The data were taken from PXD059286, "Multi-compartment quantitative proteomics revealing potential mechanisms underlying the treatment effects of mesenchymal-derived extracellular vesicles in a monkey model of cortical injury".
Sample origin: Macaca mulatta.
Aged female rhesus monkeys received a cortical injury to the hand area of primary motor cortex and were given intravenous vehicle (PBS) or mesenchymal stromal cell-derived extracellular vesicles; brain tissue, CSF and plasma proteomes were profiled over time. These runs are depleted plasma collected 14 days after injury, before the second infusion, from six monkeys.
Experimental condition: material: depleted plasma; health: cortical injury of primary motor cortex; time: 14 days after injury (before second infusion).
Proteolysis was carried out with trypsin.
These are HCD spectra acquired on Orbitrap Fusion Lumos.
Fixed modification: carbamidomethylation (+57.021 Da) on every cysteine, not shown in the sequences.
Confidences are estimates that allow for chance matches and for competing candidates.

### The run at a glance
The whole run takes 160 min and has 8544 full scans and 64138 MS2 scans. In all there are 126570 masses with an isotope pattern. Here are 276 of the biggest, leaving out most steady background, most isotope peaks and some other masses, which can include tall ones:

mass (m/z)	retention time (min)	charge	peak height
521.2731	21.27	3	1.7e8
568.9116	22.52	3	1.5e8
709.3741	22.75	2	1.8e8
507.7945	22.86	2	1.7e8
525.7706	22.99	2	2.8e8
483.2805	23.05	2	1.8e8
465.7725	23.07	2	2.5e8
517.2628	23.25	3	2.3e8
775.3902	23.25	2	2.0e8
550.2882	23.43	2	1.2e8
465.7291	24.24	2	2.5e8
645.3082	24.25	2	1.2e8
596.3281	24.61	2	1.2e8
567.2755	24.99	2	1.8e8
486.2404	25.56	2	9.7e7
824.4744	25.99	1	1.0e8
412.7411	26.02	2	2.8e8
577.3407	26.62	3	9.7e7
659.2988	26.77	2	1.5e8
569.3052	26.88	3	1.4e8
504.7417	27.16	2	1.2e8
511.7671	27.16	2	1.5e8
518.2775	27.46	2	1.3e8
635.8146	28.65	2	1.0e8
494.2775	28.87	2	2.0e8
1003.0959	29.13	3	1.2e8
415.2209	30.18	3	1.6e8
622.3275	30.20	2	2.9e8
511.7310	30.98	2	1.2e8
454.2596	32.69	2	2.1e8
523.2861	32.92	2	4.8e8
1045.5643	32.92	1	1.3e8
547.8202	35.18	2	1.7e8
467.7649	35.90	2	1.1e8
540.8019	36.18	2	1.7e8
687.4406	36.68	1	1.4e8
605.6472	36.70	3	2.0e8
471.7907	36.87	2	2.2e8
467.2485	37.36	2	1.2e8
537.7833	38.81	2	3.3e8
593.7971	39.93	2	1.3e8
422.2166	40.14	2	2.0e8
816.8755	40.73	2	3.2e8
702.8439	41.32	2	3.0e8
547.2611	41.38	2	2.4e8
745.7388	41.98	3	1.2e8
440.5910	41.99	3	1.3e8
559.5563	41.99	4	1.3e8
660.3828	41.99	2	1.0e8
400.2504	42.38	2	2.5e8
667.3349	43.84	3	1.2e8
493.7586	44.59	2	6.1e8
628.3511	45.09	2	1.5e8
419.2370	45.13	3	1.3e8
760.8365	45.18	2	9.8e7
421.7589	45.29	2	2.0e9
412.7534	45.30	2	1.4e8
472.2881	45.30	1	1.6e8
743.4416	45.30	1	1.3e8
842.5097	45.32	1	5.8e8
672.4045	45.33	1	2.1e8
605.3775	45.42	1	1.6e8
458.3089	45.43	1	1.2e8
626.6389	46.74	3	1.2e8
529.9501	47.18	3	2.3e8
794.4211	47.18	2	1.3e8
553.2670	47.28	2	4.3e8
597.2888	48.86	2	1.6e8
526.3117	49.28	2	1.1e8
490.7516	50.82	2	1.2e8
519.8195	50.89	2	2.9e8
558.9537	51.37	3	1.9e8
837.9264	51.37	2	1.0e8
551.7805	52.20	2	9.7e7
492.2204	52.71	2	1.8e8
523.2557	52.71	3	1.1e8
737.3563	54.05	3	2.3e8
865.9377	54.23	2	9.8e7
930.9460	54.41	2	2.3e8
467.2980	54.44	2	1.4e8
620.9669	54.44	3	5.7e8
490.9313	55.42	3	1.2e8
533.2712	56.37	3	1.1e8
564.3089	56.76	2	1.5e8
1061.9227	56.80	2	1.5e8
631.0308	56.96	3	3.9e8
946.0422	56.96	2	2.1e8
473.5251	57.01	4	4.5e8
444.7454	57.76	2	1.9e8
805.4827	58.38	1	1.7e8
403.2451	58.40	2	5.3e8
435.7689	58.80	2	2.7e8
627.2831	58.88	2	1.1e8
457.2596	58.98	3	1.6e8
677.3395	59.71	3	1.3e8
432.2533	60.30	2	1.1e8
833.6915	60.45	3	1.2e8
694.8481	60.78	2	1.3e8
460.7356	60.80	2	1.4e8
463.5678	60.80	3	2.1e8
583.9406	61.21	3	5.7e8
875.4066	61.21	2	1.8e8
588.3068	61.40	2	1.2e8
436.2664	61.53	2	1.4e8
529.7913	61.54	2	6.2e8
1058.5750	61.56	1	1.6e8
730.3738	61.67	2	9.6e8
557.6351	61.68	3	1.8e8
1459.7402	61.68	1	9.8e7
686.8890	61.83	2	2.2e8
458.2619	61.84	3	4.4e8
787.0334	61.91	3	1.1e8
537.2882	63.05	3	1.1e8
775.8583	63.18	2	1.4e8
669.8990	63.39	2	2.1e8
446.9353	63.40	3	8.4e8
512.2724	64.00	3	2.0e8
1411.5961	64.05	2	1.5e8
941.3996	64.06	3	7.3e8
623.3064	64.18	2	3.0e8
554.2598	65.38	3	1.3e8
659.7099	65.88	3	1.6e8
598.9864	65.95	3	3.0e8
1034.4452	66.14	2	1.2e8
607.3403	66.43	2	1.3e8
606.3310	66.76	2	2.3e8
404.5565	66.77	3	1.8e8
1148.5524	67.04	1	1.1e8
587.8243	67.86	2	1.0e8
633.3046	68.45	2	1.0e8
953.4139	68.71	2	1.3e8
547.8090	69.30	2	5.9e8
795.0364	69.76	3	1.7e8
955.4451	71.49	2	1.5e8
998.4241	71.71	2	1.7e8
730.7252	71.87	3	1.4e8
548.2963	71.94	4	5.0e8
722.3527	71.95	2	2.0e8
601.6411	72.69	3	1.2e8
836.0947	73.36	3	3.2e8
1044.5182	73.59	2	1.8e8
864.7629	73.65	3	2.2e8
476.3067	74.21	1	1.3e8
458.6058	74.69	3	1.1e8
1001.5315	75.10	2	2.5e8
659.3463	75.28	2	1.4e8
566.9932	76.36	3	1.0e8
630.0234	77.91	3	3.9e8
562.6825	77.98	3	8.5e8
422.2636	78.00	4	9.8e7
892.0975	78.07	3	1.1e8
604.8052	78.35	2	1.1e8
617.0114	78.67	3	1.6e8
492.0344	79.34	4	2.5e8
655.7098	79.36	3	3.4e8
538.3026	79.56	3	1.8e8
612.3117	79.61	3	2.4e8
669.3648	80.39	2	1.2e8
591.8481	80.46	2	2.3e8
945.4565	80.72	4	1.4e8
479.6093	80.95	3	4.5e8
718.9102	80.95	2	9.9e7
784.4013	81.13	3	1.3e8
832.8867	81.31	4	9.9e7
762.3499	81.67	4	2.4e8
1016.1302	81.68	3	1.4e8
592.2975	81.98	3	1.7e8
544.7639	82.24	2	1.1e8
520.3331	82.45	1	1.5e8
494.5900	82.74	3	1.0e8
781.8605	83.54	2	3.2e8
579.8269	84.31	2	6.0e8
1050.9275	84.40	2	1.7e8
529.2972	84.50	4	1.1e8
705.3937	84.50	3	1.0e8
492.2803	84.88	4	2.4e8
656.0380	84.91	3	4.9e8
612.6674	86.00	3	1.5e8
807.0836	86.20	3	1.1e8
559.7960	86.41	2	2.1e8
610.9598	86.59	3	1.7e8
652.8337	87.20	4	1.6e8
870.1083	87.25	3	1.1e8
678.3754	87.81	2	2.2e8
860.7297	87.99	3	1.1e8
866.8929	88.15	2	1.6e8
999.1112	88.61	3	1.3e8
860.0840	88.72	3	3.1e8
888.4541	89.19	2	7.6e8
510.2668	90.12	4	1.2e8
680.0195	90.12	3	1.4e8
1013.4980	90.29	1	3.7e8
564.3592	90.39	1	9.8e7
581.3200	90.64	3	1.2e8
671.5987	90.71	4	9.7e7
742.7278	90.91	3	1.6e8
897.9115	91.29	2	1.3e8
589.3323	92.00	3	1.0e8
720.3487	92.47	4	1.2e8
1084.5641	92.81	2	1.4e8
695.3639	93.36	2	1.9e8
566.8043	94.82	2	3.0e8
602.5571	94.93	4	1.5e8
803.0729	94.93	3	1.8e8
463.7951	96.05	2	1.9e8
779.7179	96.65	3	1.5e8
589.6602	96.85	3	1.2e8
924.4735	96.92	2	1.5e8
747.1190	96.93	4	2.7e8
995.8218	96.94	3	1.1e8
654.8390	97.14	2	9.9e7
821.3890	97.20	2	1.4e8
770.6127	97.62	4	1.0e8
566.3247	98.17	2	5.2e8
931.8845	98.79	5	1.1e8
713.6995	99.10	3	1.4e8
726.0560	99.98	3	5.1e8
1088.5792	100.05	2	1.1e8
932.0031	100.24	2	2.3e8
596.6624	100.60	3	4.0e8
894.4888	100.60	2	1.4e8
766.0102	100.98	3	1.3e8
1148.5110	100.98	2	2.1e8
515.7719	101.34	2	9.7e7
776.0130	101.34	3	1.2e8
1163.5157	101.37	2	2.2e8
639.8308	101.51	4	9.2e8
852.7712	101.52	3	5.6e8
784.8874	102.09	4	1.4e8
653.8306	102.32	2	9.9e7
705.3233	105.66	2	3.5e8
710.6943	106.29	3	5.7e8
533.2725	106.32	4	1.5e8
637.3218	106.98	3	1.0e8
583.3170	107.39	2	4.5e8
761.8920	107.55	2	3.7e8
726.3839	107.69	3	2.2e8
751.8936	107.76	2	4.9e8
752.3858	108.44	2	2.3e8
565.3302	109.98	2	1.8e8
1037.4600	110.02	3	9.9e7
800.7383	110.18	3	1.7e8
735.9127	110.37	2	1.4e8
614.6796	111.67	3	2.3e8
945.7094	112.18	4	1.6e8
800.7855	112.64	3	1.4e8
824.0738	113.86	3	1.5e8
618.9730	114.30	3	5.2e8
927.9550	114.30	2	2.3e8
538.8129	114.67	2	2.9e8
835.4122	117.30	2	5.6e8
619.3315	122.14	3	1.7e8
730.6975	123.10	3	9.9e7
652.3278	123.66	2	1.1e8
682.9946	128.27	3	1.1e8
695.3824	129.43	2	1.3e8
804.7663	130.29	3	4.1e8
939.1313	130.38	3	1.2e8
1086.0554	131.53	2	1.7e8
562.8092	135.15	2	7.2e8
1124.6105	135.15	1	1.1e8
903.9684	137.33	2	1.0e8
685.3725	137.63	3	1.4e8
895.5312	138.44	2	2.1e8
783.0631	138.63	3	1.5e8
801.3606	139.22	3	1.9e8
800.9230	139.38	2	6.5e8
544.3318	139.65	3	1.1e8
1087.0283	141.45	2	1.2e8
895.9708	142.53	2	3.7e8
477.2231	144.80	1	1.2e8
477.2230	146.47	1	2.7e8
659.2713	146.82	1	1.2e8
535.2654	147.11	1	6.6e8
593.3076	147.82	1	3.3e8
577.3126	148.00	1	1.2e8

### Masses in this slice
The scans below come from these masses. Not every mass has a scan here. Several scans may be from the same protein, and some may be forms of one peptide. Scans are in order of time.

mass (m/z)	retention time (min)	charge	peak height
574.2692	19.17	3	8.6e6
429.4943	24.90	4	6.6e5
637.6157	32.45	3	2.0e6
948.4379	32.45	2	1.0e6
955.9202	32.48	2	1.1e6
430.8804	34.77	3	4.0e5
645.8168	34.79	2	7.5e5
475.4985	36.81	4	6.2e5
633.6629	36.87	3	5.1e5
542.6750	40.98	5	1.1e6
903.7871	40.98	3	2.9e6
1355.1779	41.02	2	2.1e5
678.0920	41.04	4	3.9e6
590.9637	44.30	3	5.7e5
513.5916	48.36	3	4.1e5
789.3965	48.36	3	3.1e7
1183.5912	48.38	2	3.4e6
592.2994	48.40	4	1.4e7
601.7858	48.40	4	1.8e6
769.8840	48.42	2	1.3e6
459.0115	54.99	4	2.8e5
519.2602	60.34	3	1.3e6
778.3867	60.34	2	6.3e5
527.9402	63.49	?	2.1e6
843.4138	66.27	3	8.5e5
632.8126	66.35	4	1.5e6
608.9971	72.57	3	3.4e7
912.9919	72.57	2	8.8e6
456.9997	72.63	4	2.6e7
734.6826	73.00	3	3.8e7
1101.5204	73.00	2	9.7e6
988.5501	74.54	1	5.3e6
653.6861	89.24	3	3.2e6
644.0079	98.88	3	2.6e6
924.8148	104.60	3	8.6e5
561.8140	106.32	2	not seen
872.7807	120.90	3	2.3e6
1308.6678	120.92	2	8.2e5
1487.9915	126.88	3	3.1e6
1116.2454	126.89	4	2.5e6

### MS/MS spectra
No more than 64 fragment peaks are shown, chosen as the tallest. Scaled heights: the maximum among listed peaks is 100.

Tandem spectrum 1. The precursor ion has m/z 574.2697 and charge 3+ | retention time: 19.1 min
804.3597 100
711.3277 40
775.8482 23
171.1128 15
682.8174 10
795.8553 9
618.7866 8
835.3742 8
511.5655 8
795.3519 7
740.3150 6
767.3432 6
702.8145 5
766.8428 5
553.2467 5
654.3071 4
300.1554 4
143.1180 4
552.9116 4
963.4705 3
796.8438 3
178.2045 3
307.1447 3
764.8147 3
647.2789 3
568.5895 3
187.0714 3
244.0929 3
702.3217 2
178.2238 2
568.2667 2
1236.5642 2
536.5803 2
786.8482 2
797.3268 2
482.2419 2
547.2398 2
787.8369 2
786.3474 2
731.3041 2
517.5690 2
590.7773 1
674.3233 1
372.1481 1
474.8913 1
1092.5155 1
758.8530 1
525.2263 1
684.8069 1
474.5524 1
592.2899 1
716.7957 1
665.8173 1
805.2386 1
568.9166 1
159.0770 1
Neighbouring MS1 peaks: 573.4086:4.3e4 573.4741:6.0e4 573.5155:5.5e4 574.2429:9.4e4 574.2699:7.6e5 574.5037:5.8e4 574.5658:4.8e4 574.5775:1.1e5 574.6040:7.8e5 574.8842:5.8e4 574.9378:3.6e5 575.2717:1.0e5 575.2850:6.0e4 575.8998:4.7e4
Best candidate: not identified

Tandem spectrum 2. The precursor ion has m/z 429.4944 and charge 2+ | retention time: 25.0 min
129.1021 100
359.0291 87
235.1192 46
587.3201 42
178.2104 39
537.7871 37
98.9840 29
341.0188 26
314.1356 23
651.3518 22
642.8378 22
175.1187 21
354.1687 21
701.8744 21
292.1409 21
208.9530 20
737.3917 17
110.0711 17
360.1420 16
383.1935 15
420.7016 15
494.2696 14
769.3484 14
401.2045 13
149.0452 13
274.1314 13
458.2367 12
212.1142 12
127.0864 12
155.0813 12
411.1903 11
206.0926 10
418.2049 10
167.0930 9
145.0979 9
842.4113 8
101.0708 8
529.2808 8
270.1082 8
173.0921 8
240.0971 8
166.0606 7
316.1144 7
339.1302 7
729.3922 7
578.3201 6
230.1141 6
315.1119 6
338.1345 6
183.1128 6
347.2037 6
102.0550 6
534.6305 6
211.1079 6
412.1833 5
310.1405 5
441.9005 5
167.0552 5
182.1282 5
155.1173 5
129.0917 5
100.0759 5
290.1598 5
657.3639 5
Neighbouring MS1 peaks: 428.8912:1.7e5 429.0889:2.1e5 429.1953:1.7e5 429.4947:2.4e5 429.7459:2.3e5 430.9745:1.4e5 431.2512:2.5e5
Best candidate: unassigned

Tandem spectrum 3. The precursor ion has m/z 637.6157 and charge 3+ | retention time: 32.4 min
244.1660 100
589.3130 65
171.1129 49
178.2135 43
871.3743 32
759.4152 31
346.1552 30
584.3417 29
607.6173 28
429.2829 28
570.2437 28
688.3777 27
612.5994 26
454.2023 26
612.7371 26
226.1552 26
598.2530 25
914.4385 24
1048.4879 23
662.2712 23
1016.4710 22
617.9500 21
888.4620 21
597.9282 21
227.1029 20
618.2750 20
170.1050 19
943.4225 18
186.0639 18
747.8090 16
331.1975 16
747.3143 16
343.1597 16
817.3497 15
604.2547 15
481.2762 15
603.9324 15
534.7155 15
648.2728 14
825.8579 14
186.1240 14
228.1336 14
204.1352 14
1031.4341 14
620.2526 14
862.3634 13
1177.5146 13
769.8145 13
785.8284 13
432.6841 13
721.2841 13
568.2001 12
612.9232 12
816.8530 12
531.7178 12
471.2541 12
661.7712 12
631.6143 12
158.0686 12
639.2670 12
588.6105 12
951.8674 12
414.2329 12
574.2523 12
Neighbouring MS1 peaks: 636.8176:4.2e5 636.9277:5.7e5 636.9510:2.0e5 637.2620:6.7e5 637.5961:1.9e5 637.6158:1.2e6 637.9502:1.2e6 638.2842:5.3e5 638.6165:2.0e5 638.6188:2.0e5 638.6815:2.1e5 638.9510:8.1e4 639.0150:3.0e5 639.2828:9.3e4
Best candidate: AVGDKLPECEAVCGKPK with an iron(III) ion in place of three protons (+52.911 Da) (unlocalised) [probable]
Protein: Haptoglobin (HP, H9Z8D4)
Fragment annotation: 244.17 is y2, 429.28 is y4, 589.31 is y5, 688.38 is y6, 759.42 is y7, 888.46 is y8, 1048.49 is y9, 171.11 is b2, 228.13 is b3, 343.16 is b4, 471.25 is b5, 584.34 is b6, 661.77 is b12 2+, 226.16 is y2-H2O, 862.36 is y15-NH3 2+, 568.20 is b10-NH3 2+, 631.61 is prec-H2O 3+, 346.16 is internal-CGK, 414.23 is internal-GDKL

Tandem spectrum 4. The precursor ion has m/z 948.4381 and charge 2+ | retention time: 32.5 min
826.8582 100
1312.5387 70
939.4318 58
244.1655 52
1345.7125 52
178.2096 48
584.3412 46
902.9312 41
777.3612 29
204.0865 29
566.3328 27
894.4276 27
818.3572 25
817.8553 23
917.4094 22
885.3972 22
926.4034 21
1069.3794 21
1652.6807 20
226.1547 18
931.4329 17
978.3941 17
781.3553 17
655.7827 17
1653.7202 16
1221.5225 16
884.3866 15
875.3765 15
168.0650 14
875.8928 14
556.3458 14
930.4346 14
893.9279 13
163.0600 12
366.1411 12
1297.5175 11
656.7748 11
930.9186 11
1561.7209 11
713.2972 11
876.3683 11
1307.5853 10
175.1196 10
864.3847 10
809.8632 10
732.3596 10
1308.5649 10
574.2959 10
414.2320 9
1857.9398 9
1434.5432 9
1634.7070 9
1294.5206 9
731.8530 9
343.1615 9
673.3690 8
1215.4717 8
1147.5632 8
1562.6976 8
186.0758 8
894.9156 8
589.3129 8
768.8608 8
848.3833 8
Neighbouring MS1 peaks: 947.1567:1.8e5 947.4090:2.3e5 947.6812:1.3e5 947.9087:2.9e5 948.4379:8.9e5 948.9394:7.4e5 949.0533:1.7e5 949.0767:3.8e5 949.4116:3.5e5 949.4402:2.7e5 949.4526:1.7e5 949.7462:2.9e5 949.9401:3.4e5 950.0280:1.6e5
Best candidate: AVGDKLPECEAVCGKPK with a calcium ion in place of two protons (+37.947 Da) (unlocalised) [uncertain]
Protein: Haptoglobin (HP, H9Z8D4), if the peptide is right
Fragment annotation: 244.17 is y2, 589.31 is y5, 1215.47 is y10, 1312.54 is y11, 656.77 is y11 2+, 777.36 is y13 2+, 343.16 is b4, 584.34 is b6, 848.38 is b8, 826.86 is b15 2+, 875.38 is b16 2+, 226.15 is y2-H2O, 1294.52 is y11-H2O, 566.33 is b6-H2O, 1634.71 is b15-H2O, 817.86 is b15-H2O 2+, 556.35 is a6, 939.43 is prec-H2O 2+, 414.23 is internal-GDKL, 818.36 is b15-H2O 2+ isotope

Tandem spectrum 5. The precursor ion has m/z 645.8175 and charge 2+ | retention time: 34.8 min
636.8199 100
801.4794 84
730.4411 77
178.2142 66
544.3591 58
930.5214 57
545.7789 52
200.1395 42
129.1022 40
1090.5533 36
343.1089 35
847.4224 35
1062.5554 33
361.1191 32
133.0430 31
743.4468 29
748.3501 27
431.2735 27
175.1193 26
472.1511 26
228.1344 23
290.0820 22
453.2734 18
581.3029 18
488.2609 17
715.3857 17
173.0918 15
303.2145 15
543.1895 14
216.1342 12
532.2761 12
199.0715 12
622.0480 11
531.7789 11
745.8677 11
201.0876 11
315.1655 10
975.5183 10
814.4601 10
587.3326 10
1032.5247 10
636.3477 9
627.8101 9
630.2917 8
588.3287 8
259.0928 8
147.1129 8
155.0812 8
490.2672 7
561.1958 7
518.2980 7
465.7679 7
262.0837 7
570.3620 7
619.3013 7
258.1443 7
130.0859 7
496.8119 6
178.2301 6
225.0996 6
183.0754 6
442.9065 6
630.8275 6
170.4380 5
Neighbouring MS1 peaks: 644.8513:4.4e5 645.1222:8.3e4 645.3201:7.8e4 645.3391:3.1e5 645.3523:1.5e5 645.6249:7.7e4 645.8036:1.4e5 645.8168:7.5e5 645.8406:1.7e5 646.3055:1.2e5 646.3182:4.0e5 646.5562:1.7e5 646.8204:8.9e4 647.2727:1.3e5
Best candidate: EACEAWLQKR [secure]
Protein: Complement C1r subcomponent-like protein (C1RL, H9EXP2)
Fragment annotation: 175.12 is y1, 303.21 is y2, 431.27 is y3, 544.36 is y4, 730.44 is y5, 801.48 is y6, 930.52 is y7, 465.77 is y7 2+, 1090.55 is y8, 545.78 is y8 2+, 581.30 is y9 2+, 201.09 is b2, 361.12 is b3, 561.20 is b5, 183.08 is b2-H2O, 343.11 is b3-H2O, 472.15 is b4-H2O, 543.19 is b5-H2O, 173.09 is a2, 636.82 is prec-H2O 2+, 290.08 is internal-CE, 133.04 is imm(C(cam))

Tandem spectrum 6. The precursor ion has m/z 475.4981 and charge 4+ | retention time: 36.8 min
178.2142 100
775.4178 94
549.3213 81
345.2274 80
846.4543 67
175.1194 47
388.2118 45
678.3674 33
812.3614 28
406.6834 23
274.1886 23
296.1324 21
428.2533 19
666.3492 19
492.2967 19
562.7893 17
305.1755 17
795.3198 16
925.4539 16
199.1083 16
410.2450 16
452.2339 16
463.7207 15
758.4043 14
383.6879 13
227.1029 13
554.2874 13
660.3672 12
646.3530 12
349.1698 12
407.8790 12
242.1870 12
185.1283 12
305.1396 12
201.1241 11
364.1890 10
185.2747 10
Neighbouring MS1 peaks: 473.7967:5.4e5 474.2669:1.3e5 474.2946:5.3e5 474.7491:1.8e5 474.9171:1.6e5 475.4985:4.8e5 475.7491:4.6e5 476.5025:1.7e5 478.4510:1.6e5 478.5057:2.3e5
Best candidate: KGHESSADIKAPEGFAVR [secure]
Protein: Complement C1r subcomponent-like protein (C1RL, H9EXP2)
Fragment annotation: 175.12 is y1, 274.19 is y2, 345.23 is y3, 492.30 is y4, 549.32 is y5, 678.37 is y6, 775.42 is y7, 388.21 is y7 2+, 846.45 is y8, 452.23 is b4, 349.17 is b7 2+, 812.36 is b8, 406.68 is b8 2+, 925.45 is b9, 562.79 is b11 2+, 407.88 is b12 3+, 758.40 is y7-NH3, 305.18 is b3-H2O, 305.14 is b6-NH3 2+, 795.32 is b8-NH3, 554.29 is b11-NH3 2+, 199.11 is internal-PE-CO, 227.10 is internal-PE, 242.19 is internal-IK, 428.25 is internal-ADIK

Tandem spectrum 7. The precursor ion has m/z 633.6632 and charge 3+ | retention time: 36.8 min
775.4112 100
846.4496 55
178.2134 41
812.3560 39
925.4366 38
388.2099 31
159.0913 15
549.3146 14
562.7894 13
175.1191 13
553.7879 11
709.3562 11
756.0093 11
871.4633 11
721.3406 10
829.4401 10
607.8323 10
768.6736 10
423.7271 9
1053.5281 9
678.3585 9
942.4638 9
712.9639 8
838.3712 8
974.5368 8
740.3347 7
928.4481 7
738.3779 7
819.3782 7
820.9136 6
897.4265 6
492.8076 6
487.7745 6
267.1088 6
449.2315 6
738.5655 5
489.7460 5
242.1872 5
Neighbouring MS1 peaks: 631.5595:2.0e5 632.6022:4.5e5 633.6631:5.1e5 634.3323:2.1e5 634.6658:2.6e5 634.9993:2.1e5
The same neutral mass as scan 6, in a different charge state and at about the same time. Shared peaks include that scan's b9, b11 2+, y1, y5, y6, y7, y7 2+ and y8.
Best candidate: KGHESSADIKAPEGFAVR [probable]
Protein: Complement C1r subcomponent-like protein (C1RL, H9EXP2)
Fragment annotation: 175.12 is y1, 549.31 is y5, 678.36 is y6, 775.41 is y7, 388.21 is y7 2+, 846.45 is y8, 423.73 is y8 2+, 974.54 is y9, 487.77 is y9 2+, 812.36 is b8, 925.44 is b9, 1053.53 is b10, 562.79 is b11 2+, 553.79 is b11-H2O 2+, 242.19 is internal-IK, 267.11 is internal-HE

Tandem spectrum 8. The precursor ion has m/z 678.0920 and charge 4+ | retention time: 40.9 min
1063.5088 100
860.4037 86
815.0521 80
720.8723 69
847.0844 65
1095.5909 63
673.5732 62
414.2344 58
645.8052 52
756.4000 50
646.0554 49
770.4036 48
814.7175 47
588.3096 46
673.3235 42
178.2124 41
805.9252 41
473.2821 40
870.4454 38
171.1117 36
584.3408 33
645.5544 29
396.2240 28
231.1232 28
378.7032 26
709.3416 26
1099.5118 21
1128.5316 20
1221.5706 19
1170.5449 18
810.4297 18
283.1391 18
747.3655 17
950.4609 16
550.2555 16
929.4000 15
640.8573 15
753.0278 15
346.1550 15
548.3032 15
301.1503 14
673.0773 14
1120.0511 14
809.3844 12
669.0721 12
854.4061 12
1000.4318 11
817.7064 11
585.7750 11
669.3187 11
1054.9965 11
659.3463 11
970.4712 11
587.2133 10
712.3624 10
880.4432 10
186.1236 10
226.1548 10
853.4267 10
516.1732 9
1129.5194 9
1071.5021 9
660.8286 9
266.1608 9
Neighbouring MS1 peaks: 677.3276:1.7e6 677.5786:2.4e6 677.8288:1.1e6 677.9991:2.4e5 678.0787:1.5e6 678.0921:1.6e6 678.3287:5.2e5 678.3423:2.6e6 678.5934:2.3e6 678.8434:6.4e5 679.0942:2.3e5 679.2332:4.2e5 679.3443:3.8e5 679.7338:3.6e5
Best candidate: AVGDKLPECEAVCGKPKNPADAVQR [secure]
Protein: Haptoglobin (HP, H9Z8D4)
Fragment annotation: 473.28 is y4, 588.31 is y5, 659.35 is y6, 756.40 is y7, 378.70 is y7 2+, 870.45 is y8, 1095.59 is y10, 548.30 is y10 2+, 640.86 is y12 2+, 720.87 is y13 2+, 770.40 is y14 2+, 805.93 is y15 2+, 950.46 is y17 2+, 1063.51 is y19 2+, 709.34 is y19 3+, 1120.05 is y20 2+, 847.08 is y23 3+, 171.11 is b2, 584.34 is b6, 810.43 is b8, 970.47 is b9, 1099.51 is b10, 550.26 is b10 2+, 1170.54 is b11, 585.78 is b11 2+, 712.36 is y13-NH3 2+, 1055.00 is y19-NH3 2+, 186.12 is internal-GK, 226.15 is internal-KP, 283.14 is internal-NPA, 301.15 is internal-GDK, 346.16 is internal-CGK, 414.23 is internal-GDKL, 516.17 is internal-PECE, 587.21 is internal-PECEA

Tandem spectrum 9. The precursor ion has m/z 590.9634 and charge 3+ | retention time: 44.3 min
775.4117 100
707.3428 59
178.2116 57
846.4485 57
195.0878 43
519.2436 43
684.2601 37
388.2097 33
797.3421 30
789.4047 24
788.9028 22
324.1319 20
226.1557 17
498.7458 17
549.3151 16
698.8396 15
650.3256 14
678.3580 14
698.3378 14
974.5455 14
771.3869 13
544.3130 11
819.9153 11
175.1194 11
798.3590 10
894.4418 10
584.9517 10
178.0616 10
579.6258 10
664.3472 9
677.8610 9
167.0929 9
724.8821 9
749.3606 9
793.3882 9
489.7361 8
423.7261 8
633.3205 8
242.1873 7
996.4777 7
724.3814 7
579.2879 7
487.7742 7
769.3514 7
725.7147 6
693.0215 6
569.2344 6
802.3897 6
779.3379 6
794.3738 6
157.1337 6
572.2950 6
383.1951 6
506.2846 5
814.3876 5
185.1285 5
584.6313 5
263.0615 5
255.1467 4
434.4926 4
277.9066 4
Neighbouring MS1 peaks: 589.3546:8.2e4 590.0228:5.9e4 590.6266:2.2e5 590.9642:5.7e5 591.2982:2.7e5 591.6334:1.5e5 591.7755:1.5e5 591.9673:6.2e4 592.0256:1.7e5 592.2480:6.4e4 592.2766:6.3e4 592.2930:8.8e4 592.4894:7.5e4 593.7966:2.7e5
Against scan 6, the neutral mass is about 128.09 Da lighter. The peaks in common include that scan's y1, y5, y6, y7, y7 2+ and y8. Shifted by that mass, divided by the ion's charge: scan 6's b4 to 324.13 (b3 here), b8 to 684.26 (b7 here), b9 to 797.34 (b8 here), b11 2+ to 498.75 (b10 2+ here).
Best candidate: GHESSADIKAPEGFAVR [secure]
Protein: Complement C1r subcomponent-like protein (C1RL, H9EXP2)
Fragment annotation: 175.12 is y1, 549.32 is y5, 678.36 is y6, 775.41 is y7, 388.21 is y7 2+, 846.45 is y8, 423.73 is y8 2+, 974.55 is y9, 487.77 is y9 2+, 544.31 is y10 2+, 724.38 is y14 2+, 788.90 is y15 2+, 195.09 is b2, 324.13 is b3, 569.23 is b6, 684.26 is b7, 797.34 is b8, 996.48 is b10, 498.75 is b10 2+, 749.36 is b15 2+, 779.34 is b8-H2O, 489.74 is b10-H2O 2+, 167.09 is a2, 769.35 is a8, 242.19 is internal-IK, 724.88 is y14 2+ isotope, 789.40 is y15 2+ isotope

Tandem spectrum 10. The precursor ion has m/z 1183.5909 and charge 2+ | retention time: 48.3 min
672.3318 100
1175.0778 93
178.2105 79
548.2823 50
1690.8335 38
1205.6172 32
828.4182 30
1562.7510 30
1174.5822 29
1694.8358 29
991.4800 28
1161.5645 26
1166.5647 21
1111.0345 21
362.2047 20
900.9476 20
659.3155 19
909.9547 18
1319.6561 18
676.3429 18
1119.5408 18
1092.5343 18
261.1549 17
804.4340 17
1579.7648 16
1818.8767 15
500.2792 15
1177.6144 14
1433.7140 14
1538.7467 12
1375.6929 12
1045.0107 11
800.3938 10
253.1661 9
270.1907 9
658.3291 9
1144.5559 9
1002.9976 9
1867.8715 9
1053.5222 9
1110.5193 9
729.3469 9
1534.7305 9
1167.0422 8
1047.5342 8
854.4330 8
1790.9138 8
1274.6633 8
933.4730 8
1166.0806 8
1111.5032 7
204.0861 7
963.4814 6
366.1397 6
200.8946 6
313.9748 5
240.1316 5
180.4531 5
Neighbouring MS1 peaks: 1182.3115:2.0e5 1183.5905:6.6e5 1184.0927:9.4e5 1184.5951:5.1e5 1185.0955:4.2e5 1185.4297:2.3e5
Best candidate: LRTEGDGVYTLNNEKQWTNK [secure]
Protein: Haptoglobin (HP, H9Z8D4)
Fragment annotation: 261.15 is y2, 362.20 is y3, 548.28 is y4, 676.34 is y5, 804.43 is y6, 933.47 is y7, 1047.53 is y8, 1161.56 is y9, 1274.66 is y10, 1375.69 is y11, 1538.75 is y12, 1694.84 is y14, 270.19 is b2, 500.28 is b4, 672.33 is b6, 729.35 is b7, 828.42 is b8, 991.48 is b9, 1092.53 is b10, 1205.62 is b11, 1319.66 is b12, 1433.71 is b13, 1562.75 is b14, 1690.83 is b15, 1818.88 is b16, 909.95 is b16 2+, 1003.00 is b17 2+, 1053.52 is b18 2+, 1110.52 is b19 2+, 658.33 is y5-H2O, 659.32 is y5-NH3, 1144.56 is y9-NH3, 253.17 is b2-NH3, 900.95 is b16-H2O 2+, 1045.01 is b18-NH3 2+, 963.48 is a9, 1177.61 is a11, 1174.58 is prec-H2O 2+, 1175.08 is prec-NH3 2+

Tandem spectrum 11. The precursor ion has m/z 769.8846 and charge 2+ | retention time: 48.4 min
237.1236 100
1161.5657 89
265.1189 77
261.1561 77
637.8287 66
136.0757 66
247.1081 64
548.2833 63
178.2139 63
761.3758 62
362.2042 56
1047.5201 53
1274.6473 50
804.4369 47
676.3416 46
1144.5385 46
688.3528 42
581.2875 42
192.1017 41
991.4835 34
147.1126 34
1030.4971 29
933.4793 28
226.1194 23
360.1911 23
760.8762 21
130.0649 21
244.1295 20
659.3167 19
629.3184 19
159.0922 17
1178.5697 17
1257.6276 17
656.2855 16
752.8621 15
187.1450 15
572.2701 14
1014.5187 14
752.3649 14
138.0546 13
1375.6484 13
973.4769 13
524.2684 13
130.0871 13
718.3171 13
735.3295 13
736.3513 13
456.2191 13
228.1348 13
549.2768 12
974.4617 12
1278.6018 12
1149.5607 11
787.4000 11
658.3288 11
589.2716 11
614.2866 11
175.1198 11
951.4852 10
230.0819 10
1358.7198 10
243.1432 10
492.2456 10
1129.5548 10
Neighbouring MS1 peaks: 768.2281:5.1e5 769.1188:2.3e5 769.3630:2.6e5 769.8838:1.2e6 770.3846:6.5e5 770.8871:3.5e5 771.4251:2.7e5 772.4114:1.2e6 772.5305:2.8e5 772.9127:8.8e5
Relative to scan 10, the neutral mass is about 827.41 Da lighter. Shared peaks include that scan's y3, y4, y5, y6, y7, y8, y9 and y10. Shifted by that mass: that scan's b10 to 265.12 (b2 here), b12 to 492.25 (b4 here), b14 to 735.33 (b6 here), b16 to 991.48 (b8 here).
Best candidate: YTLNNEKQWTNK [secure]
Protein: Haptoglobin (HP, H9Z8D4)
Fragment annotation: 147.11 is y1, 261.16 is y2, 362.20 is y3, 548.28 is y4, 676.34 is y5, 804.44 is y6, 933.48 is y7, 1047.52 is y8, 524.27 is y8 2+, 1161.57 is y9, 581.29 is y9 2+, 1274.65 is y10, 637.83 is y10 2+, 688.35 is y11 2+, 265.12 is b2, 492.25 is b4, 735.33 is b6, 991.48 is b8, 1278.60 is b10, 130.09 is y1-NH3, 243.14 is y2-H2O, 244.13 is y2-NH3, 658.33 is y5-H2O, 659.32 is y5-NH3, 1030.50 is y8-NH3, 1144.54 is y9-NH3, 1257.63 is y10-NH3, 629.32 is y10-NH3 2+, 247.11 is b2-H2O, 360.19 is b3-H2O, 973.48 is b8-H2O, 974.46 is b8-NH3, 237.12 is a2, 760.88 is prec-H2O 2+, 761.38 is prec-NH3 2+, 228.13 is internal-LN, 136.08 is imm(Y), 159.09 is imm(W)

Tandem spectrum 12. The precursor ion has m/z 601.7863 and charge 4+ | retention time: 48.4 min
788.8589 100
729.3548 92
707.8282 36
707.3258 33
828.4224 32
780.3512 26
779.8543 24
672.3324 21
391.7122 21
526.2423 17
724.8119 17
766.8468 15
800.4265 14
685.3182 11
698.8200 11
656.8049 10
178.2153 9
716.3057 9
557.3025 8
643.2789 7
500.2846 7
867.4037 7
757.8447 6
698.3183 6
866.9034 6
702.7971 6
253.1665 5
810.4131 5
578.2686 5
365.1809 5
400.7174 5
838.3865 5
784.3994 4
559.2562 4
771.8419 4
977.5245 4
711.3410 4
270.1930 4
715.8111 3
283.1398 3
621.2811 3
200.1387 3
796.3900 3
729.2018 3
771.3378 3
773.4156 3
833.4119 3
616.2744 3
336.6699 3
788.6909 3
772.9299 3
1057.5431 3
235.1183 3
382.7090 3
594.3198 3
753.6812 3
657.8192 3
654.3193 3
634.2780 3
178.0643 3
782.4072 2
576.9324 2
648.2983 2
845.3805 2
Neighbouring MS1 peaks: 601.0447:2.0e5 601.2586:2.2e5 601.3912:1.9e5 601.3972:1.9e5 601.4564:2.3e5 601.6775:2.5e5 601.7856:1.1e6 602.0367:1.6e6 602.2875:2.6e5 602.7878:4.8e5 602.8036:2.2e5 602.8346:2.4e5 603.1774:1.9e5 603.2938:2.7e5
Best candidate: LRTEGDGVYTLNNEKQWTNK with a calcium ion in place of two protons (+37.947 Da) (unlocalised) [uncertain]
Protein: Haptoglobin (HP, H9Z8D4), if the peptide is right
Fragment annotation: 656.80 is y10 2+, 707.33 is y11 2+, 788.86 is y12 2+, 526.24 is y12 3+, 838.39 is y13 2+, 866.90 is y14 2+, 578.27 is y14 3+, 270.19 is b2, 500.28 is b4, 557.30 is b5, 672.33 is b6, 336.67 is b6 2+, 729.35 is b7, 365.18 is b7 2+, 828.42 is b8, 576.93 is b15 3+, 698.32 is y11-H2O 2+, 698.82 is y11-NH3 2+, 779.85 is y12-H2O 2+, 780.35 is y12-NH3 2+, 253.17 is b2-NH3, 654.32 is b6-H2O, 711.34 is b7-H2O, 810.41 is b8-H2O, 800.43 is a8, 707.83 is y11 2+ isotope, 867.40 is y14 2+ isotope

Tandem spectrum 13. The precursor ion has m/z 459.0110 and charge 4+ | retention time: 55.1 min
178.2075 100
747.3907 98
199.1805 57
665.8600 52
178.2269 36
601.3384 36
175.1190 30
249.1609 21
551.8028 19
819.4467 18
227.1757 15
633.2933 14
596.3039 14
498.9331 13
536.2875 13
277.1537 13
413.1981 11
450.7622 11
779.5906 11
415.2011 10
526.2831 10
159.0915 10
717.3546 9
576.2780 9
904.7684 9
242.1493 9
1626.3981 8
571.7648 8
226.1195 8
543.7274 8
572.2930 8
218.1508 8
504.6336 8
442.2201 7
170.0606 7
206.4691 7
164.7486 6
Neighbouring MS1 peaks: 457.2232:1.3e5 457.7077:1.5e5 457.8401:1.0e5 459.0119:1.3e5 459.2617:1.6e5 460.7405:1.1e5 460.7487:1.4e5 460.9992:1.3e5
Best candidate: LLIYEVTKRPSGVSDR [probable]
Protein: Immunglobulin light chain variable region (A0A1Z2TI01)
Fragment annotation: 175.12 is y1, 717.35 is y7, 551.80 is y10 2+, 601.34 is y11 2+, 665.86 is y12 2+, 747.39 is y13 2+, 536.29 is y14 3+, 227.18 is b2, 199.18 is a2, 249.16 is internal-IY-CO, 277.15 is internal-IY

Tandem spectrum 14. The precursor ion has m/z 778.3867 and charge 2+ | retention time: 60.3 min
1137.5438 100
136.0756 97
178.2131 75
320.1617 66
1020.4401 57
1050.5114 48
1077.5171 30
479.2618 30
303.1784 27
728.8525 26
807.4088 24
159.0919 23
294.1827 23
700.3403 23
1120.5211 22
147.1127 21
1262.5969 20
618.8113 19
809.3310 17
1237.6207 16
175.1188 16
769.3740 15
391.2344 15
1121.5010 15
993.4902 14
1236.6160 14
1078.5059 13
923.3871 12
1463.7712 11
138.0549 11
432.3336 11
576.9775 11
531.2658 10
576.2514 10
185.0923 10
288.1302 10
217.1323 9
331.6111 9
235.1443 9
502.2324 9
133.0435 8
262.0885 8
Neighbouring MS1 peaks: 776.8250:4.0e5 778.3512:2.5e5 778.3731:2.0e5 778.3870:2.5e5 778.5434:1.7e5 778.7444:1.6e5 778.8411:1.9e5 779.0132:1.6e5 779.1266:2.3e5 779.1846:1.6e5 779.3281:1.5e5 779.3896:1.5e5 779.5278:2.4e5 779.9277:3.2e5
Best candidate: VGYVSGWGRN(deam)ANFK [secure]
Protein: Haptoglobin (HP, H9Z8D4)
Fragment annotation: 147.11 is y1, 294.18 is y2, 479.26 is y4, 807.41 is y7, 993.49 is y8, 1050.51 is y9, 1137.54 is y10, 1236.62 is y11, 618.81 is y11 2+, 700.34 is y12 2+, 728.85 is y13 2+, 320.16 is b3, 1077.52 is b10, 1262.60 is b12, 1120.52 is y10-NH3, 769.37 is prec-H2O 2+, 136.08 is imm(Y), 159.09 is imm(W), 1237.62 is y11 isotope

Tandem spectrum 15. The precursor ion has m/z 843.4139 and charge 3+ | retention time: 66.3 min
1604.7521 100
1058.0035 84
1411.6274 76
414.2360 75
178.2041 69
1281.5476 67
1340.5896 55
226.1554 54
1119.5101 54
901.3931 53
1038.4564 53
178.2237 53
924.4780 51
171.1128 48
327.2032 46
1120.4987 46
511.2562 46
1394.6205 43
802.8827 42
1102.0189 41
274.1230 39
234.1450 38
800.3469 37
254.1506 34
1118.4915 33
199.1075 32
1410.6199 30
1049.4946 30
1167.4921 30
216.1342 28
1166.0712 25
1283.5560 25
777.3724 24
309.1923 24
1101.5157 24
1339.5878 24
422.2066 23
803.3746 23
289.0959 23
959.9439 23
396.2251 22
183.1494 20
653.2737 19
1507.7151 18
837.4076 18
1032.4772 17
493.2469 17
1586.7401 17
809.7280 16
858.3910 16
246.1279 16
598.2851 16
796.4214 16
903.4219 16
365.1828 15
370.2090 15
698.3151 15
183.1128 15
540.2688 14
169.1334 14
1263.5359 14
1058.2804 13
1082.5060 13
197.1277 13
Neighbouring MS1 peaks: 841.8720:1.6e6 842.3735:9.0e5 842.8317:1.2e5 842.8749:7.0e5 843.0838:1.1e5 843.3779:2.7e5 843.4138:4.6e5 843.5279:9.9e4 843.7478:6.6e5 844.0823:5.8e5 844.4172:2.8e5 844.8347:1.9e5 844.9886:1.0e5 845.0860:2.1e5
Best candidate: TPKSPVGEQPILNEHTFCAGMSK [secure]
Protein: a variant or close relative of Haptoglobin (HP, H9Z8D4)
Fragment annotation: 234.15 is y2, 365.18 is y3, 422.21 is y4, 493.25 is y5, 653.27 is y6, 800.35 is y7, 901.39 is y8, 1038.46 is y9, 1167.49 is y10, 1281.55 is y11, 1394.62 is y12, 1507.72 is y13, 1604.75 is y14, 802.88 is y14 2+, 959.94 is y17 2+, 1058.00 is y19 2+, 1101.52 is y20 2+, 809.73 is y22 3+, 199.11 is b2, 327.20 is b3, 414.24 is b4, 796.42 is b8, 924.48 is b9, 216.13 is y2-H2O, 1263.54 is y11-H2O, 1586.74 is y14-H2O, 858.39 is y15-NH3 2+, 1049.49 is y19-NH3 2+, 309.19 is b3-H2O, 396.23 is b4-H2O, 171.11 is a2, 837.41 is prec-H2O 3+, 169.13 is internal-PV-CO, 197.13 is internal-PV, 226.16 is internal-PK, 254.15 is internal-PVG, 289.10 is internal-CAG, 1102.02 is y20 2+ isotope

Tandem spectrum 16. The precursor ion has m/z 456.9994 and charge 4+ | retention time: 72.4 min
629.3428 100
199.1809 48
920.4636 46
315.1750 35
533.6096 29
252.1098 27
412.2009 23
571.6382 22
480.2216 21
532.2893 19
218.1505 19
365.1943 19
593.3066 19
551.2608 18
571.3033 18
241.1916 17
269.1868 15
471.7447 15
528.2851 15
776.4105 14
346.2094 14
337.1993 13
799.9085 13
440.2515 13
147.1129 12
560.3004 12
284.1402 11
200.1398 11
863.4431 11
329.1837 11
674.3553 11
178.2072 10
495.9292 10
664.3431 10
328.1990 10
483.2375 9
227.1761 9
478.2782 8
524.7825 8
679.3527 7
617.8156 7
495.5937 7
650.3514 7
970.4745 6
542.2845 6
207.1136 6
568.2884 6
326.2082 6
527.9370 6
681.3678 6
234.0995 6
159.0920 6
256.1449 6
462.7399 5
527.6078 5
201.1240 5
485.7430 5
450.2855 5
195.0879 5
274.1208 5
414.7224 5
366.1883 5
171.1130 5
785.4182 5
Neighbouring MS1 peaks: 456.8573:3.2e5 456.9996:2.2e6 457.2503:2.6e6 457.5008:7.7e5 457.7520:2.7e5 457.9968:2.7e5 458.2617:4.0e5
Best candidate: ILGGHLDAKGSFPWQAK [secure]
Protein: Haptoglobin (HP, H9Z8D4)
Fragment annotation: 147.11 is y1, 218.15 is y2, 346.21 is y3, 532.29 is y4, 629.34 is y5, 315.18 is y5 2+, 776.41 is y6, 863.44 is y7, 920.46 is y8, 524.78 is y9 2+, 560.30 is y10 2+, 617.82 is y11 2+, 674.36 is y12 2+, 495.59 is y13 3+, 799.91 is y15 2+, 533.61 is y15 3+, 571.30 is y16 3+, 227.18 is b2, 478.28 is b5, 200.14 is y2-H2O, 201.12 is y2-NH3, 328.20 is y3-H2O, 329.18 is y3-NH3, 199.18 is a2, 450.29 is a5, 171.11 is internal-LG, 195.09 is internal-GH, 252.11 is internal-GGH, 256.14 is internal-PW-CO, 284.14 is internal-PW, 365.19 is internal-LGGH, 412.20 is internal-PWQ, 483.24 is internal-PWQA, 159.09 is imm(W), 495.93 is y13 3+ isotope, 571.64 is y16 3+ isotope

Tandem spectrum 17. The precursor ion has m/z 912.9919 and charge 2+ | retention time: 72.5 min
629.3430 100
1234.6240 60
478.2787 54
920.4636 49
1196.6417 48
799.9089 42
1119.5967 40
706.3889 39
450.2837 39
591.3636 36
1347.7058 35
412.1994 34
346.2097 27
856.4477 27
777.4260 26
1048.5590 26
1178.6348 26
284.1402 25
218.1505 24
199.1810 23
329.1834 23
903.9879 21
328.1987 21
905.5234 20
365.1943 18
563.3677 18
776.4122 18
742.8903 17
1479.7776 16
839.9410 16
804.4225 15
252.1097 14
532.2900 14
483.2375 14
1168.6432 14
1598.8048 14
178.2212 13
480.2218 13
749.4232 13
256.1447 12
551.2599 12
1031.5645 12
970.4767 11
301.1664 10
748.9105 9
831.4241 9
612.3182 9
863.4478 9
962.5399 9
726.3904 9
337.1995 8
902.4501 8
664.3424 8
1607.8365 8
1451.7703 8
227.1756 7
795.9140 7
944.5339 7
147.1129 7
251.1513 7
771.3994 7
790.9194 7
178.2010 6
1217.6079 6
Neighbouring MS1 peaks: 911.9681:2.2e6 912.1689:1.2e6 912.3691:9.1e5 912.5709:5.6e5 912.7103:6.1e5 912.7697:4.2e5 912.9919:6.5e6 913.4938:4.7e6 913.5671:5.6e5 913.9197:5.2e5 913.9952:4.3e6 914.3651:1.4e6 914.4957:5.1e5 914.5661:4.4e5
Same neutral mass as scan 16, in a different charge state and at about the same time. Shared peaks include scan 16's y2, y3, y4, y5, y6, y7, y8 and y15 2+.
Best candidate: ILGGHLDAKGSFPWQAK [secure]
Protein: Haptoglobin (HP, H9Z8D4)
Fragment annotation: 147.11 is y1, 218.15 is y2, 346.21 is y3, 532.29 is y4, 629.34 is y5, 776.41 is y6, 863.45 is y7, 920.46 is y8, 1048.56 is y9, 1119.60 is y10, 1234.62 is y11, 1347.71 is y12, 742.89 is y13 2+, 771.40 is y14 2+, 1598.80 is y15, 799.91 is y15 2+, 856.45 is y16 2+, 227.18 is b2, 478.28 is b5, 591.36 is b6, 706.39 is b7, 777.43 is b8, 905.52 is b9, 962.54 is b10, 1196.64 is b12, 1479.78 is b14, 1607.84 is b15, 804.42 is b15 2+, 839.94 is b16 2+, 328.20 is y3-H2O, 329.18 is y3-NH3, 612.32 is y5-NH3, 902.45 is y8-H2O, 1217.61 is y11-NH3, 944.53 is b10-H2O, 1031.56 is b11-H2O, 1178.63 is b12-H2O, 795.91 is b15-NH3 2+, 831.42 is b16-NH3 2+, 199.18 is a2, 450.28 is a5, 563.37 is a6, 1168.64 is a12, 903.99 is prec-H2O 2+, 251.15 is internal-HL, 252.11 is internal-GGH, 256.14 is internal-PW-CO, 284.14 is internal-PW, 365.19 is internal-LGGH, 412.20 is internal-PWQ, 483.24 is internal-PWQA

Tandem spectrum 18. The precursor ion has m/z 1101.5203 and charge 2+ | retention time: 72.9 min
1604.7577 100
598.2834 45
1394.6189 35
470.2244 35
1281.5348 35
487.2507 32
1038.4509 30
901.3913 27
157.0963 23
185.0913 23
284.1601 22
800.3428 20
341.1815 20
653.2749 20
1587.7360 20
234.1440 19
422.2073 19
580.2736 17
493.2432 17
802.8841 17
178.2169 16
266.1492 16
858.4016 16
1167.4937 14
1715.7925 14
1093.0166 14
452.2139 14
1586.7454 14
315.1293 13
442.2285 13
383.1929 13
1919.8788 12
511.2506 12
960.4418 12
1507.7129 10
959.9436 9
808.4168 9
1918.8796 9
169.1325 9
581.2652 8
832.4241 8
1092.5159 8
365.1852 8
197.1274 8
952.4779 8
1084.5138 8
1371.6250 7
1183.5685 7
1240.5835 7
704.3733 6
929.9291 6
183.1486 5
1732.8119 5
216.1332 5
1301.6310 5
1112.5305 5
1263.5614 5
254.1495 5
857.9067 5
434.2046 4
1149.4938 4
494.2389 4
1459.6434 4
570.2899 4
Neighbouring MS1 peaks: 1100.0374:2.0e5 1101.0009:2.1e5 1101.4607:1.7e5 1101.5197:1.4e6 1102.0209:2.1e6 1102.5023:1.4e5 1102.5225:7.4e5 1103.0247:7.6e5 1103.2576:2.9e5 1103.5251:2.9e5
Against scan 15, the neutral mass is about 326.19 Da lighter. The peaks in common include that scan's y9, y10, y11, y12, y13, y14, y14 2+ and y17 2+. Shifted by that mass: scan 15's b8 to 470.22 (b5 here), b9 to 598.28 (b6 here).
Best candidate: SPVGEQPILNEHTFCAGMSK [secure]
Protein: a variant or close relative of Haptoglobin (HP, H9Z8D4)
Fragment annotation: 234.14 is y2, 365.19 is y3, 422.21 is y4, 493.24 is y5, 653.27 is y6, 800.34 is y7, 901.39 is y8, 1038.45 is y9, 1167.49 is y10, 1281.53 is y11, 1394.62 is y12, 1507.71 is y13, 1604.76 is y14, 802.88 is y14 2+, 1732.81 is y15, 1918.88 is y17, 959.94 is y17 2+, 185.09 is b2, 284.16 is b3, 341.18 is b4, 470.22 is b5, 598.28 is b6, 808.42 is b8, 216.13 is y2-H2O, 1586.75 is y14-H2O, 1587.74 is y14-NH3, 1715.79 is y15-NH3, 857.91 is y15-H2O 2+, 858.40 is y15-NH3 2+, 266.15 is b3-H2O, 452.21 is b5-H2O, 580.27 is b6-H2O, 157.10 is a2, 442.23 is a5, 570.29 is a6, 1092.52 is prec-H2O 2+, 169.13 is internal-PV-CO, 197.13 is internal-PV, 254.15 is internal-PVG, 315.13 is internal-GEQ, 383.19 is internal-PVGE, 494.24 is internal-LNEH, 511.25 is internal-PVGEQ, 704.37 is internal-PILNEH, 960.44 is y17 2+ isotope, 1093.02 is prec-H2O 2+ isotope, 1919.88 is y17 isotope

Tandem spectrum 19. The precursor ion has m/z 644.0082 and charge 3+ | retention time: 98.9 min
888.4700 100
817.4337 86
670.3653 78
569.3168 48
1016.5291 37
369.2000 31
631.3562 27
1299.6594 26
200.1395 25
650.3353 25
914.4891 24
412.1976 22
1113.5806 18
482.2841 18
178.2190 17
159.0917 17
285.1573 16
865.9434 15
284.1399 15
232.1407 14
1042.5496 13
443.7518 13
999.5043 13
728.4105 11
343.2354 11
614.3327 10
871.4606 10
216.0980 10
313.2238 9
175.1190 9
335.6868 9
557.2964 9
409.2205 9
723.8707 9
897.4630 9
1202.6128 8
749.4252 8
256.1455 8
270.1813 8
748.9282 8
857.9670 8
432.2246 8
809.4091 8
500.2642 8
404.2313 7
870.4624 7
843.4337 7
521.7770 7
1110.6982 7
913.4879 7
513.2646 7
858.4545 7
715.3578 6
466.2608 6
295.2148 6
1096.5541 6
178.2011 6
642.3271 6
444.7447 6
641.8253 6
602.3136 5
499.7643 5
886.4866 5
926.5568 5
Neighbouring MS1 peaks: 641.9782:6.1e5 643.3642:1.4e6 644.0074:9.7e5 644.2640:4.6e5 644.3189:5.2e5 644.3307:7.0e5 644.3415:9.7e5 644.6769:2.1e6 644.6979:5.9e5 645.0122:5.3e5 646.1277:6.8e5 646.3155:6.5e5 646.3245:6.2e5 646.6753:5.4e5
Best candidate: AKLGNFPWQAFTSIHGR [secure]
Protein: Complement C1r subcomponent-like protein (C1RL, H9EXP2)
Fragment annotation: 175.12 is y1, 232.14 is y2, 369.20 is y3, 482.28 is y4, 569.32 is y5, 670.37 is y6, 335.69 is y6 2+, 817.43 is y7, 409.22 is y7 2+, 888.47 is y8, 1016.53 is y9, 1202.61 is y10, 1299.66 is y11, 650.34 is y11 2+, 723.87 is y12 2+, 809.41 is y14 2+, 865.94 is y15 2+, 200.14 is b2, 313.22 is b3, 631.36 is b6, 728.41 is b7, 914.49 is b8, 1042.55 is b9, 521.78 is b9 2+, 1113.58 is b10, 557.30 is b10 2+, 870.46 is y8-H2O, 999.50 is y9-NH3, 499.76 is y9-H2O 2+, 641.83 is y11-NH3 2+, 715.36 is y12-NH3 2+, 295.21 is b3-H2O, 614.33 is b6-NH3, 897.46 is b8-NH3, 513.26 is b9-NH3 2+, 1096.55 is b10-NH3, 256.15 is internal-PW-CO, 284.14 is internal-PW, 285.16 is internal-LGN, 412.20 is internal-PWQ, 432.22 is internal-LGNF, 159.09 is imm(W), 642.33 is y11-NH3 2+ isotope

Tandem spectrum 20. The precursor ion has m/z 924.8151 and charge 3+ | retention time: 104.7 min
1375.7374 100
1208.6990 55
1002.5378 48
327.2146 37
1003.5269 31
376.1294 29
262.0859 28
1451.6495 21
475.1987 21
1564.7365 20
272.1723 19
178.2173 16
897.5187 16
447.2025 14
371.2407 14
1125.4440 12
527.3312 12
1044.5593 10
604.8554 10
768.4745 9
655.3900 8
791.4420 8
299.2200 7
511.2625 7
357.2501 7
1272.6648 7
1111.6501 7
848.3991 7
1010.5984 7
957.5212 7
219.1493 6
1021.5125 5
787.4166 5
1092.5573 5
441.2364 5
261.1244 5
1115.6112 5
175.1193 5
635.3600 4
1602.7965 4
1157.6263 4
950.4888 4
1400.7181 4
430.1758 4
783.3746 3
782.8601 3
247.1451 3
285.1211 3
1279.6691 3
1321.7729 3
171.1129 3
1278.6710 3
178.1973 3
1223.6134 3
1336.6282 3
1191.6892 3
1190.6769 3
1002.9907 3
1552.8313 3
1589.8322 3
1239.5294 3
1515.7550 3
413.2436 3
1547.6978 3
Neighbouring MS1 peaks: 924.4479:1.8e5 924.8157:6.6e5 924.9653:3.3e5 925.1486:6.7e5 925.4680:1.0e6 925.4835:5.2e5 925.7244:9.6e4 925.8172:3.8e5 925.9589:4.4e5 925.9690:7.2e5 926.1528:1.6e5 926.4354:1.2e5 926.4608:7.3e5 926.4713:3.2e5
Best candidate: RAVPPNNSNAAEDDLPTLELQGVVPR [secure]
Protein: Coagulation factor XIII A chain (F13A1, F7D3L5)
Fragment annotation: 175.12 is y1, 272.17 is y2, 371.24 is y3, 527.33 is y5, 655.39 is y6, 768.47 is y7, 897.52 is y8, 1010.60 is y9, 1111.65 is y10, 1208.70 is y11, 604.86 is y11 2+, 1223.61 is y23 2+, 327.21 is b3, 635.36 is b6, 950.49 is b9, 1021.51 is b10, 511.26 is b10 2+, 1092.56 is b11, 1336.63 is b13, 1451.65 is b14, 1564.74 is b15, 1002.99 is b19 2+, 1547.70 is b15-NH3, 299.22 is a3, 171.11 is internal-AV, 441.24 is internal-PTLE

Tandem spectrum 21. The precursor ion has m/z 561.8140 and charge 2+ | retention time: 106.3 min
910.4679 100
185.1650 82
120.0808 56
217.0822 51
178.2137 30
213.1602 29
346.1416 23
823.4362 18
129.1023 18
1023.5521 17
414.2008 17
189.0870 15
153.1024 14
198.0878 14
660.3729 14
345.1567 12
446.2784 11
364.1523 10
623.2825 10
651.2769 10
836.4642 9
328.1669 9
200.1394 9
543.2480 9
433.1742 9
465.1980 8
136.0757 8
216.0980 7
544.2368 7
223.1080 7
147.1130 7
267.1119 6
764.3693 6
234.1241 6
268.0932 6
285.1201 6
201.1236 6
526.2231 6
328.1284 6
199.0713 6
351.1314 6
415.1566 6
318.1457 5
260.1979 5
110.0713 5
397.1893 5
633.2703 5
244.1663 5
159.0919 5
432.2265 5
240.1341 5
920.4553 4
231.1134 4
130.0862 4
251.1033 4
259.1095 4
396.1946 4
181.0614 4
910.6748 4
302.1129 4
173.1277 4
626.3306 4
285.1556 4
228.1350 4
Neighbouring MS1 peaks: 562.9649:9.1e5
Best candidate: VLSYVDWIK [secure]
Protein: Complement C1r subcomponent-like protein (C1RL, H9EXP2)
Fragment annotation: 147.11 is y1, 260.20 is y2, 446.28 is y3, 660.37 is y5, 823.44 is y6, 910.47 is y7, 1023.55 is y8, 213.16 is b2, 129.10 is y1-H2O, 130.09 is y1-NH3, 185.17 is a2, 465.20 is internal-SYVD, 136.08 is imm(Y), 159.09 is imm(W)

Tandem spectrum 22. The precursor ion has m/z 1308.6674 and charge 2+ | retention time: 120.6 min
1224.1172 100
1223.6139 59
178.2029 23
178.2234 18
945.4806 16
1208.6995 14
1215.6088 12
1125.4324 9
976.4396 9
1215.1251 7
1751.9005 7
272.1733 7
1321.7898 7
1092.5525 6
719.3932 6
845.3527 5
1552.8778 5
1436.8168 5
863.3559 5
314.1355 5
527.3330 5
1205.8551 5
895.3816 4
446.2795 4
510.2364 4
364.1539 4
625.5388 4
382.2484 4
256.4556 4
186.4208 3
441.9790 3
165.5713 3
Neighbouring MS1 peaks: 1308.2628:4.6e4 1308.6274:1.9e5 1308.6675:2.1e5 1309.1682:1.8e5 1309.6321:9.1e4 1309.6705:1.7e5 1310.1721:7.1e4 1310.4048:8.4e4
Against scan 20, the neutral mass is about 156.10 Da lighter. Recurring here: that scan's y2, y5, y11 and y23 2+.
Best candidate: AVPPNNSNAAEDDLPTLELQGVVPR [probable]
Protein: Coagulation factor XIII A chain (F13A1, F7D3L5)
Fragment annotation: 272.17 is y2, 527.33 is y5, 1208.70 is y11, 1321.79 is y12, 1436.82 is y13, 1223.61 is y23 2+, 510.24 is internal-PPNNS, 1224.12 is y23 2+ isotope

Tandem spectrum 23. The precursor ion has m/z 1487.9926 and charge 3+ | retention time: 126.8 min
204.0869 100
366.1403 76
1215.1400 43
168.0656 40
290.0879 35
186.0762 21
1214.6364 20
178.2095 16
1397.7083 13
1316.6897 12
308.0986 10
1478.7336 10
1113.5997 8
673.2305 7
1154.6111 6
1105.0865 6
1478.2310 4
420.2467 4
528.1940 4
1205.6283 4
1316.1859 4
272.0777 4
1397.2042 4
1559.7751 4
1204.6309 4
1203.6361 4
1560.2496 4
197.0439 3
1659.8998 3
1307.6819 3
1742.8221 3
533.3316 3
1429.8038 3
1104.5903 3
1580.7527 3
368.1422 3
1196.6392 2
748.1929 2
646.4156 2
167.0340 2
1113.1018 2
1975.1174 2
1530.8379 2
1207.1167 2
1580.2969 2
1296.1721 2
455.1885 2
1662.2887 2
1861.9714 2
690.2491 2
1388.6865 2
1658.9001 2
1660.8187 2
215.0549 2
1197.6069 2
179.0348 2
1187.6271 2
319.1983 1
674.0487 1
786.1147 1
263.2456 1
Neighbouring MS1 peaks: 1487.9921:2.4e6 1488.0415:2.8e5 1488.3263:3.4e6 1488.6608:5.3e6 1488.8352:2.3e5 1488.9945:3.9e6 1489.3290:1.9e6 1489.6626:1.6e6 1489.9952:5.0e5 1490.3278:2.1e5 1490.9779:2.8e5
Best candidate: HN(HexNAc4Hex5NeuGc2)LTTGATLINEQWLLTTAK [probable]
Protein: a variant or close relative of Haptoglobin (HP, H9Z8D4)
Fragment annotation: 319.20 is y3, 420.25 is y4, 533.33 is y5, 646.42 is y6, 1203.64 is y10, 1429.80 is y12, 1530.84 is y13, 1658.90 is y15, 168.07 is ox HexNAc-2H2O, 186.08 is ox HexNAc-H2O, 204.09 is ox HexNAc, 290.09 is ox NeuGc-H2O, 308.10 is ox NeuGc, 366.14 is ox HexHexNAc, 528.19 is ox Hex2HexNAc, 1113.10 is Y0 2+, 1214.64 is Y1 2+, 1316.19 is Y2 2+, 1397.20 is Y3 2+, 1478.23 is Y4 2+, 1204.63 is y10 isotope, 1205.63 is y10 2nd isotope, 1215.14 is Y1 2+ isotope, 1478.73 is Y4 2+ isotope, 1659.90 is y15 isotope

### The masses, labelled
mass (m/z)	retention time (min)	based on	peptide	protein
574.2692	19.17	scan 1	not assigned	-
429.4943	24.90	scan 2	not assigned	-
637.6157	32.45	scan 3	AVGDKLPECEAVCGKPK + an iron(III) ion in place of three protons (+52.911 Da) (site open)	Haptoglobin (H9Z8D4)
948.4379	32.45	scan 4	AVGDKLPECEAVCGKPK and a calcium ion in place of two protons (+37.947 Da), position not fixed by the fragments (only a guess)	Haptoglobin (H9Z8D4), if the peptide is right
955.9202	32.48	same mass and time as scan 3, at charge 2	AVGDKLPECEAVCGKPK plus an iron(III) ion in place of three protons (+52.911 Da), site not determined	Haptoglobin (H9Z8D4)
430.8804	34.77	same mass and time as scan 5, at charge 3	EACEAWLQKR	C1RL
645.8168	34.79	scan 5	EACEAWLQKR	C1RL
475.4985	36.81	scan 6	KGHESSADIKAPEGFAVR	C1RL
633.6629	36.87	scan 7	KGHESSADIKAPEGFAVR	C1RL
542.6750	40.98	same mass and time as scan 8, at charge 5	AVGDKLPECEAVCGKPKNPADAVQR	Haptoglobin (H9Z8D4)
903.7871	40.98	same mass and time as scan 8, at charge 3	AVGDKLPECEAVCGKPKNPADAVQR	Haptoglobin (H9Z8D4)
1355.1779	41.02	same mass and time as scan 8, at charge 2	AVGDKLPECEAVCGKPKNPADAVQR	Haptoglobin (H9Z8D4)
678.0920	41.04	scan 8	AVGDKLPECEAVCGKPKNPADAVQR	Haptoglobin (H9Z8D4)
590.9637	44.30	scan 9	GHESSADIKAPEGFAVR	C1RL
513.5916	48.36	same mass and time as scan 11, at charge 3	YTLNNEKQWTNK	Haptoglobin (H9Z8D4)
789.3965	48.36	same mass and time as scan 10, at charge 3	LRTEGDGVYTLNNEKQWTNK	Haptoglobin (H9Z8D4)
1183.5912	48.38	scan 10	LRTEGDGVYTLNNEKQWTNK	Haptoglobin (H9Z8D4)
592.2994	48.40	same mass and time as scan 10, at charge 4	LRTEGDGVYTLNNEKQWTNK	Haptoglobin (H9Z8D4)
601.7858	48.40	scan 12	LRTEGDGVYTLNNEKQWTNK plus a calcium ion in place of two protons (+37.947 Da), site not determined (only a guess)	Haptoglobin (H9Z8D4), if the peptide is right
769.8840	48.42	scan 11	YTLNNEKQWTNK	Haptoglobin (H9Z8D4)
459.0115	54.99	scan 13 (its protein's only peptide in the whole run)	LLIYEVTKRPSGVSDR	Immunglobulin light chain variable region (A0A1Z2TI01) (rests on one peptide)
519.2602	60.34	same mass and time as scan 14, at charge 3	VGYVSGWGRN(deam)ANFK	Haptoglobin (H9Z8D4)
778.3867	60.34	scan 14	VGYVSGWGRN(deam)ANFK	Haptoglobin (H9Z8D4)
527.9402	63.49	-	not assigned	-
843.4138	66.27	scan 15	TPKSPVGEQPILNEHTFCAGMSK	a variant or close relative of Haptoglobin (H9Z8D4)
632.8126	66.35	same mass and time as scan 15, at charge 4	TPKSPVGEQPILNEHTFCAGMSK	a variant or close relative of Haptoglobin (H9Z8D4)
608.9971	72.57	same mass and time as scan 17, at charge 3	ILGGHLDAKGSFPWQAK	Haptoglobin (H9Z8D4)
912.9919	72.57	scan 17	ILGGHLDAKGSFPWQAK	Haptoglobin (H9Z8D4)
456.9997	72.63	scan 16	ILGGHLDAKGSFPWQAK	Haptoglobin (H9Z8D4)
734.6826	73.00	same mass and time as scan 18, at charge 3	SPVGEQPILNEHTFCAGMSK	a variant or close relative of Haptoglobin (H9Z8D4)
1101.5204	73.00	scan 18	SPVGEQPILNEHTFCAGMSK	a variant or close relative of Haptoglobin (H9Z8D4)
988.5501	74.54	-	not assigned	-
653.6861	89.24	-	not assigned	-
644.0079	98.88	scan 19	AKLGNFPWQAFTSIHGR	C1RL
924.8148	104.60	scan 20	RAVPPNNSNAAEDDLPTLELQGVVPR	F13A1
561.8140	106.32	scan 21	VLSYVDWIK	C1RL
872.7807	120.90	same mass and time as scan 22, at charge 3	AVPPNNSNAAEDDLPTLELQGVVPR	F13A1
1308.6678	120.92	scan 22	AVPPNNSNAAEDDLPTLELQGVVPR	F13A1
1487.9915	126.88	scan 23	HN(HexNAc4Hex5NeuGc2)LTTGATLINEQWLLTTAK	a variant or close relative of Haptoglobin (H9Z8D4)
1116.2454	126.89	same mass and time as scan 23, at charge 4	HN(HexNAc4Hex5NeuGc2)LTTGATLINEQWLLTTAK	a variant or close relative of Haptoglobin (H9Z8D4)

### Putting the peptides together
- Scans 3, 8, 10, 11, 14, 15, 16, 17, 18 and 23: 9 peptides of Haptoglobin (HP, H9Z8D4) or of its close relatives. Scans 4 and 12 may belong here too.
- Scans 5, 6, 7, 9, 19 and 21: 5 peptides of Complement C1r subcomponent-like protein (C1RL, H9EXP2). These scans cover residues 63-80, 251-267, 400-409 and 472-480 of its 487 residues.
- Scans 20 and 22: 2 peptides of Coagulation factor XIII A chain (F13A1, F7D3L5). These scans cover residues 30-55 of its 749 residues.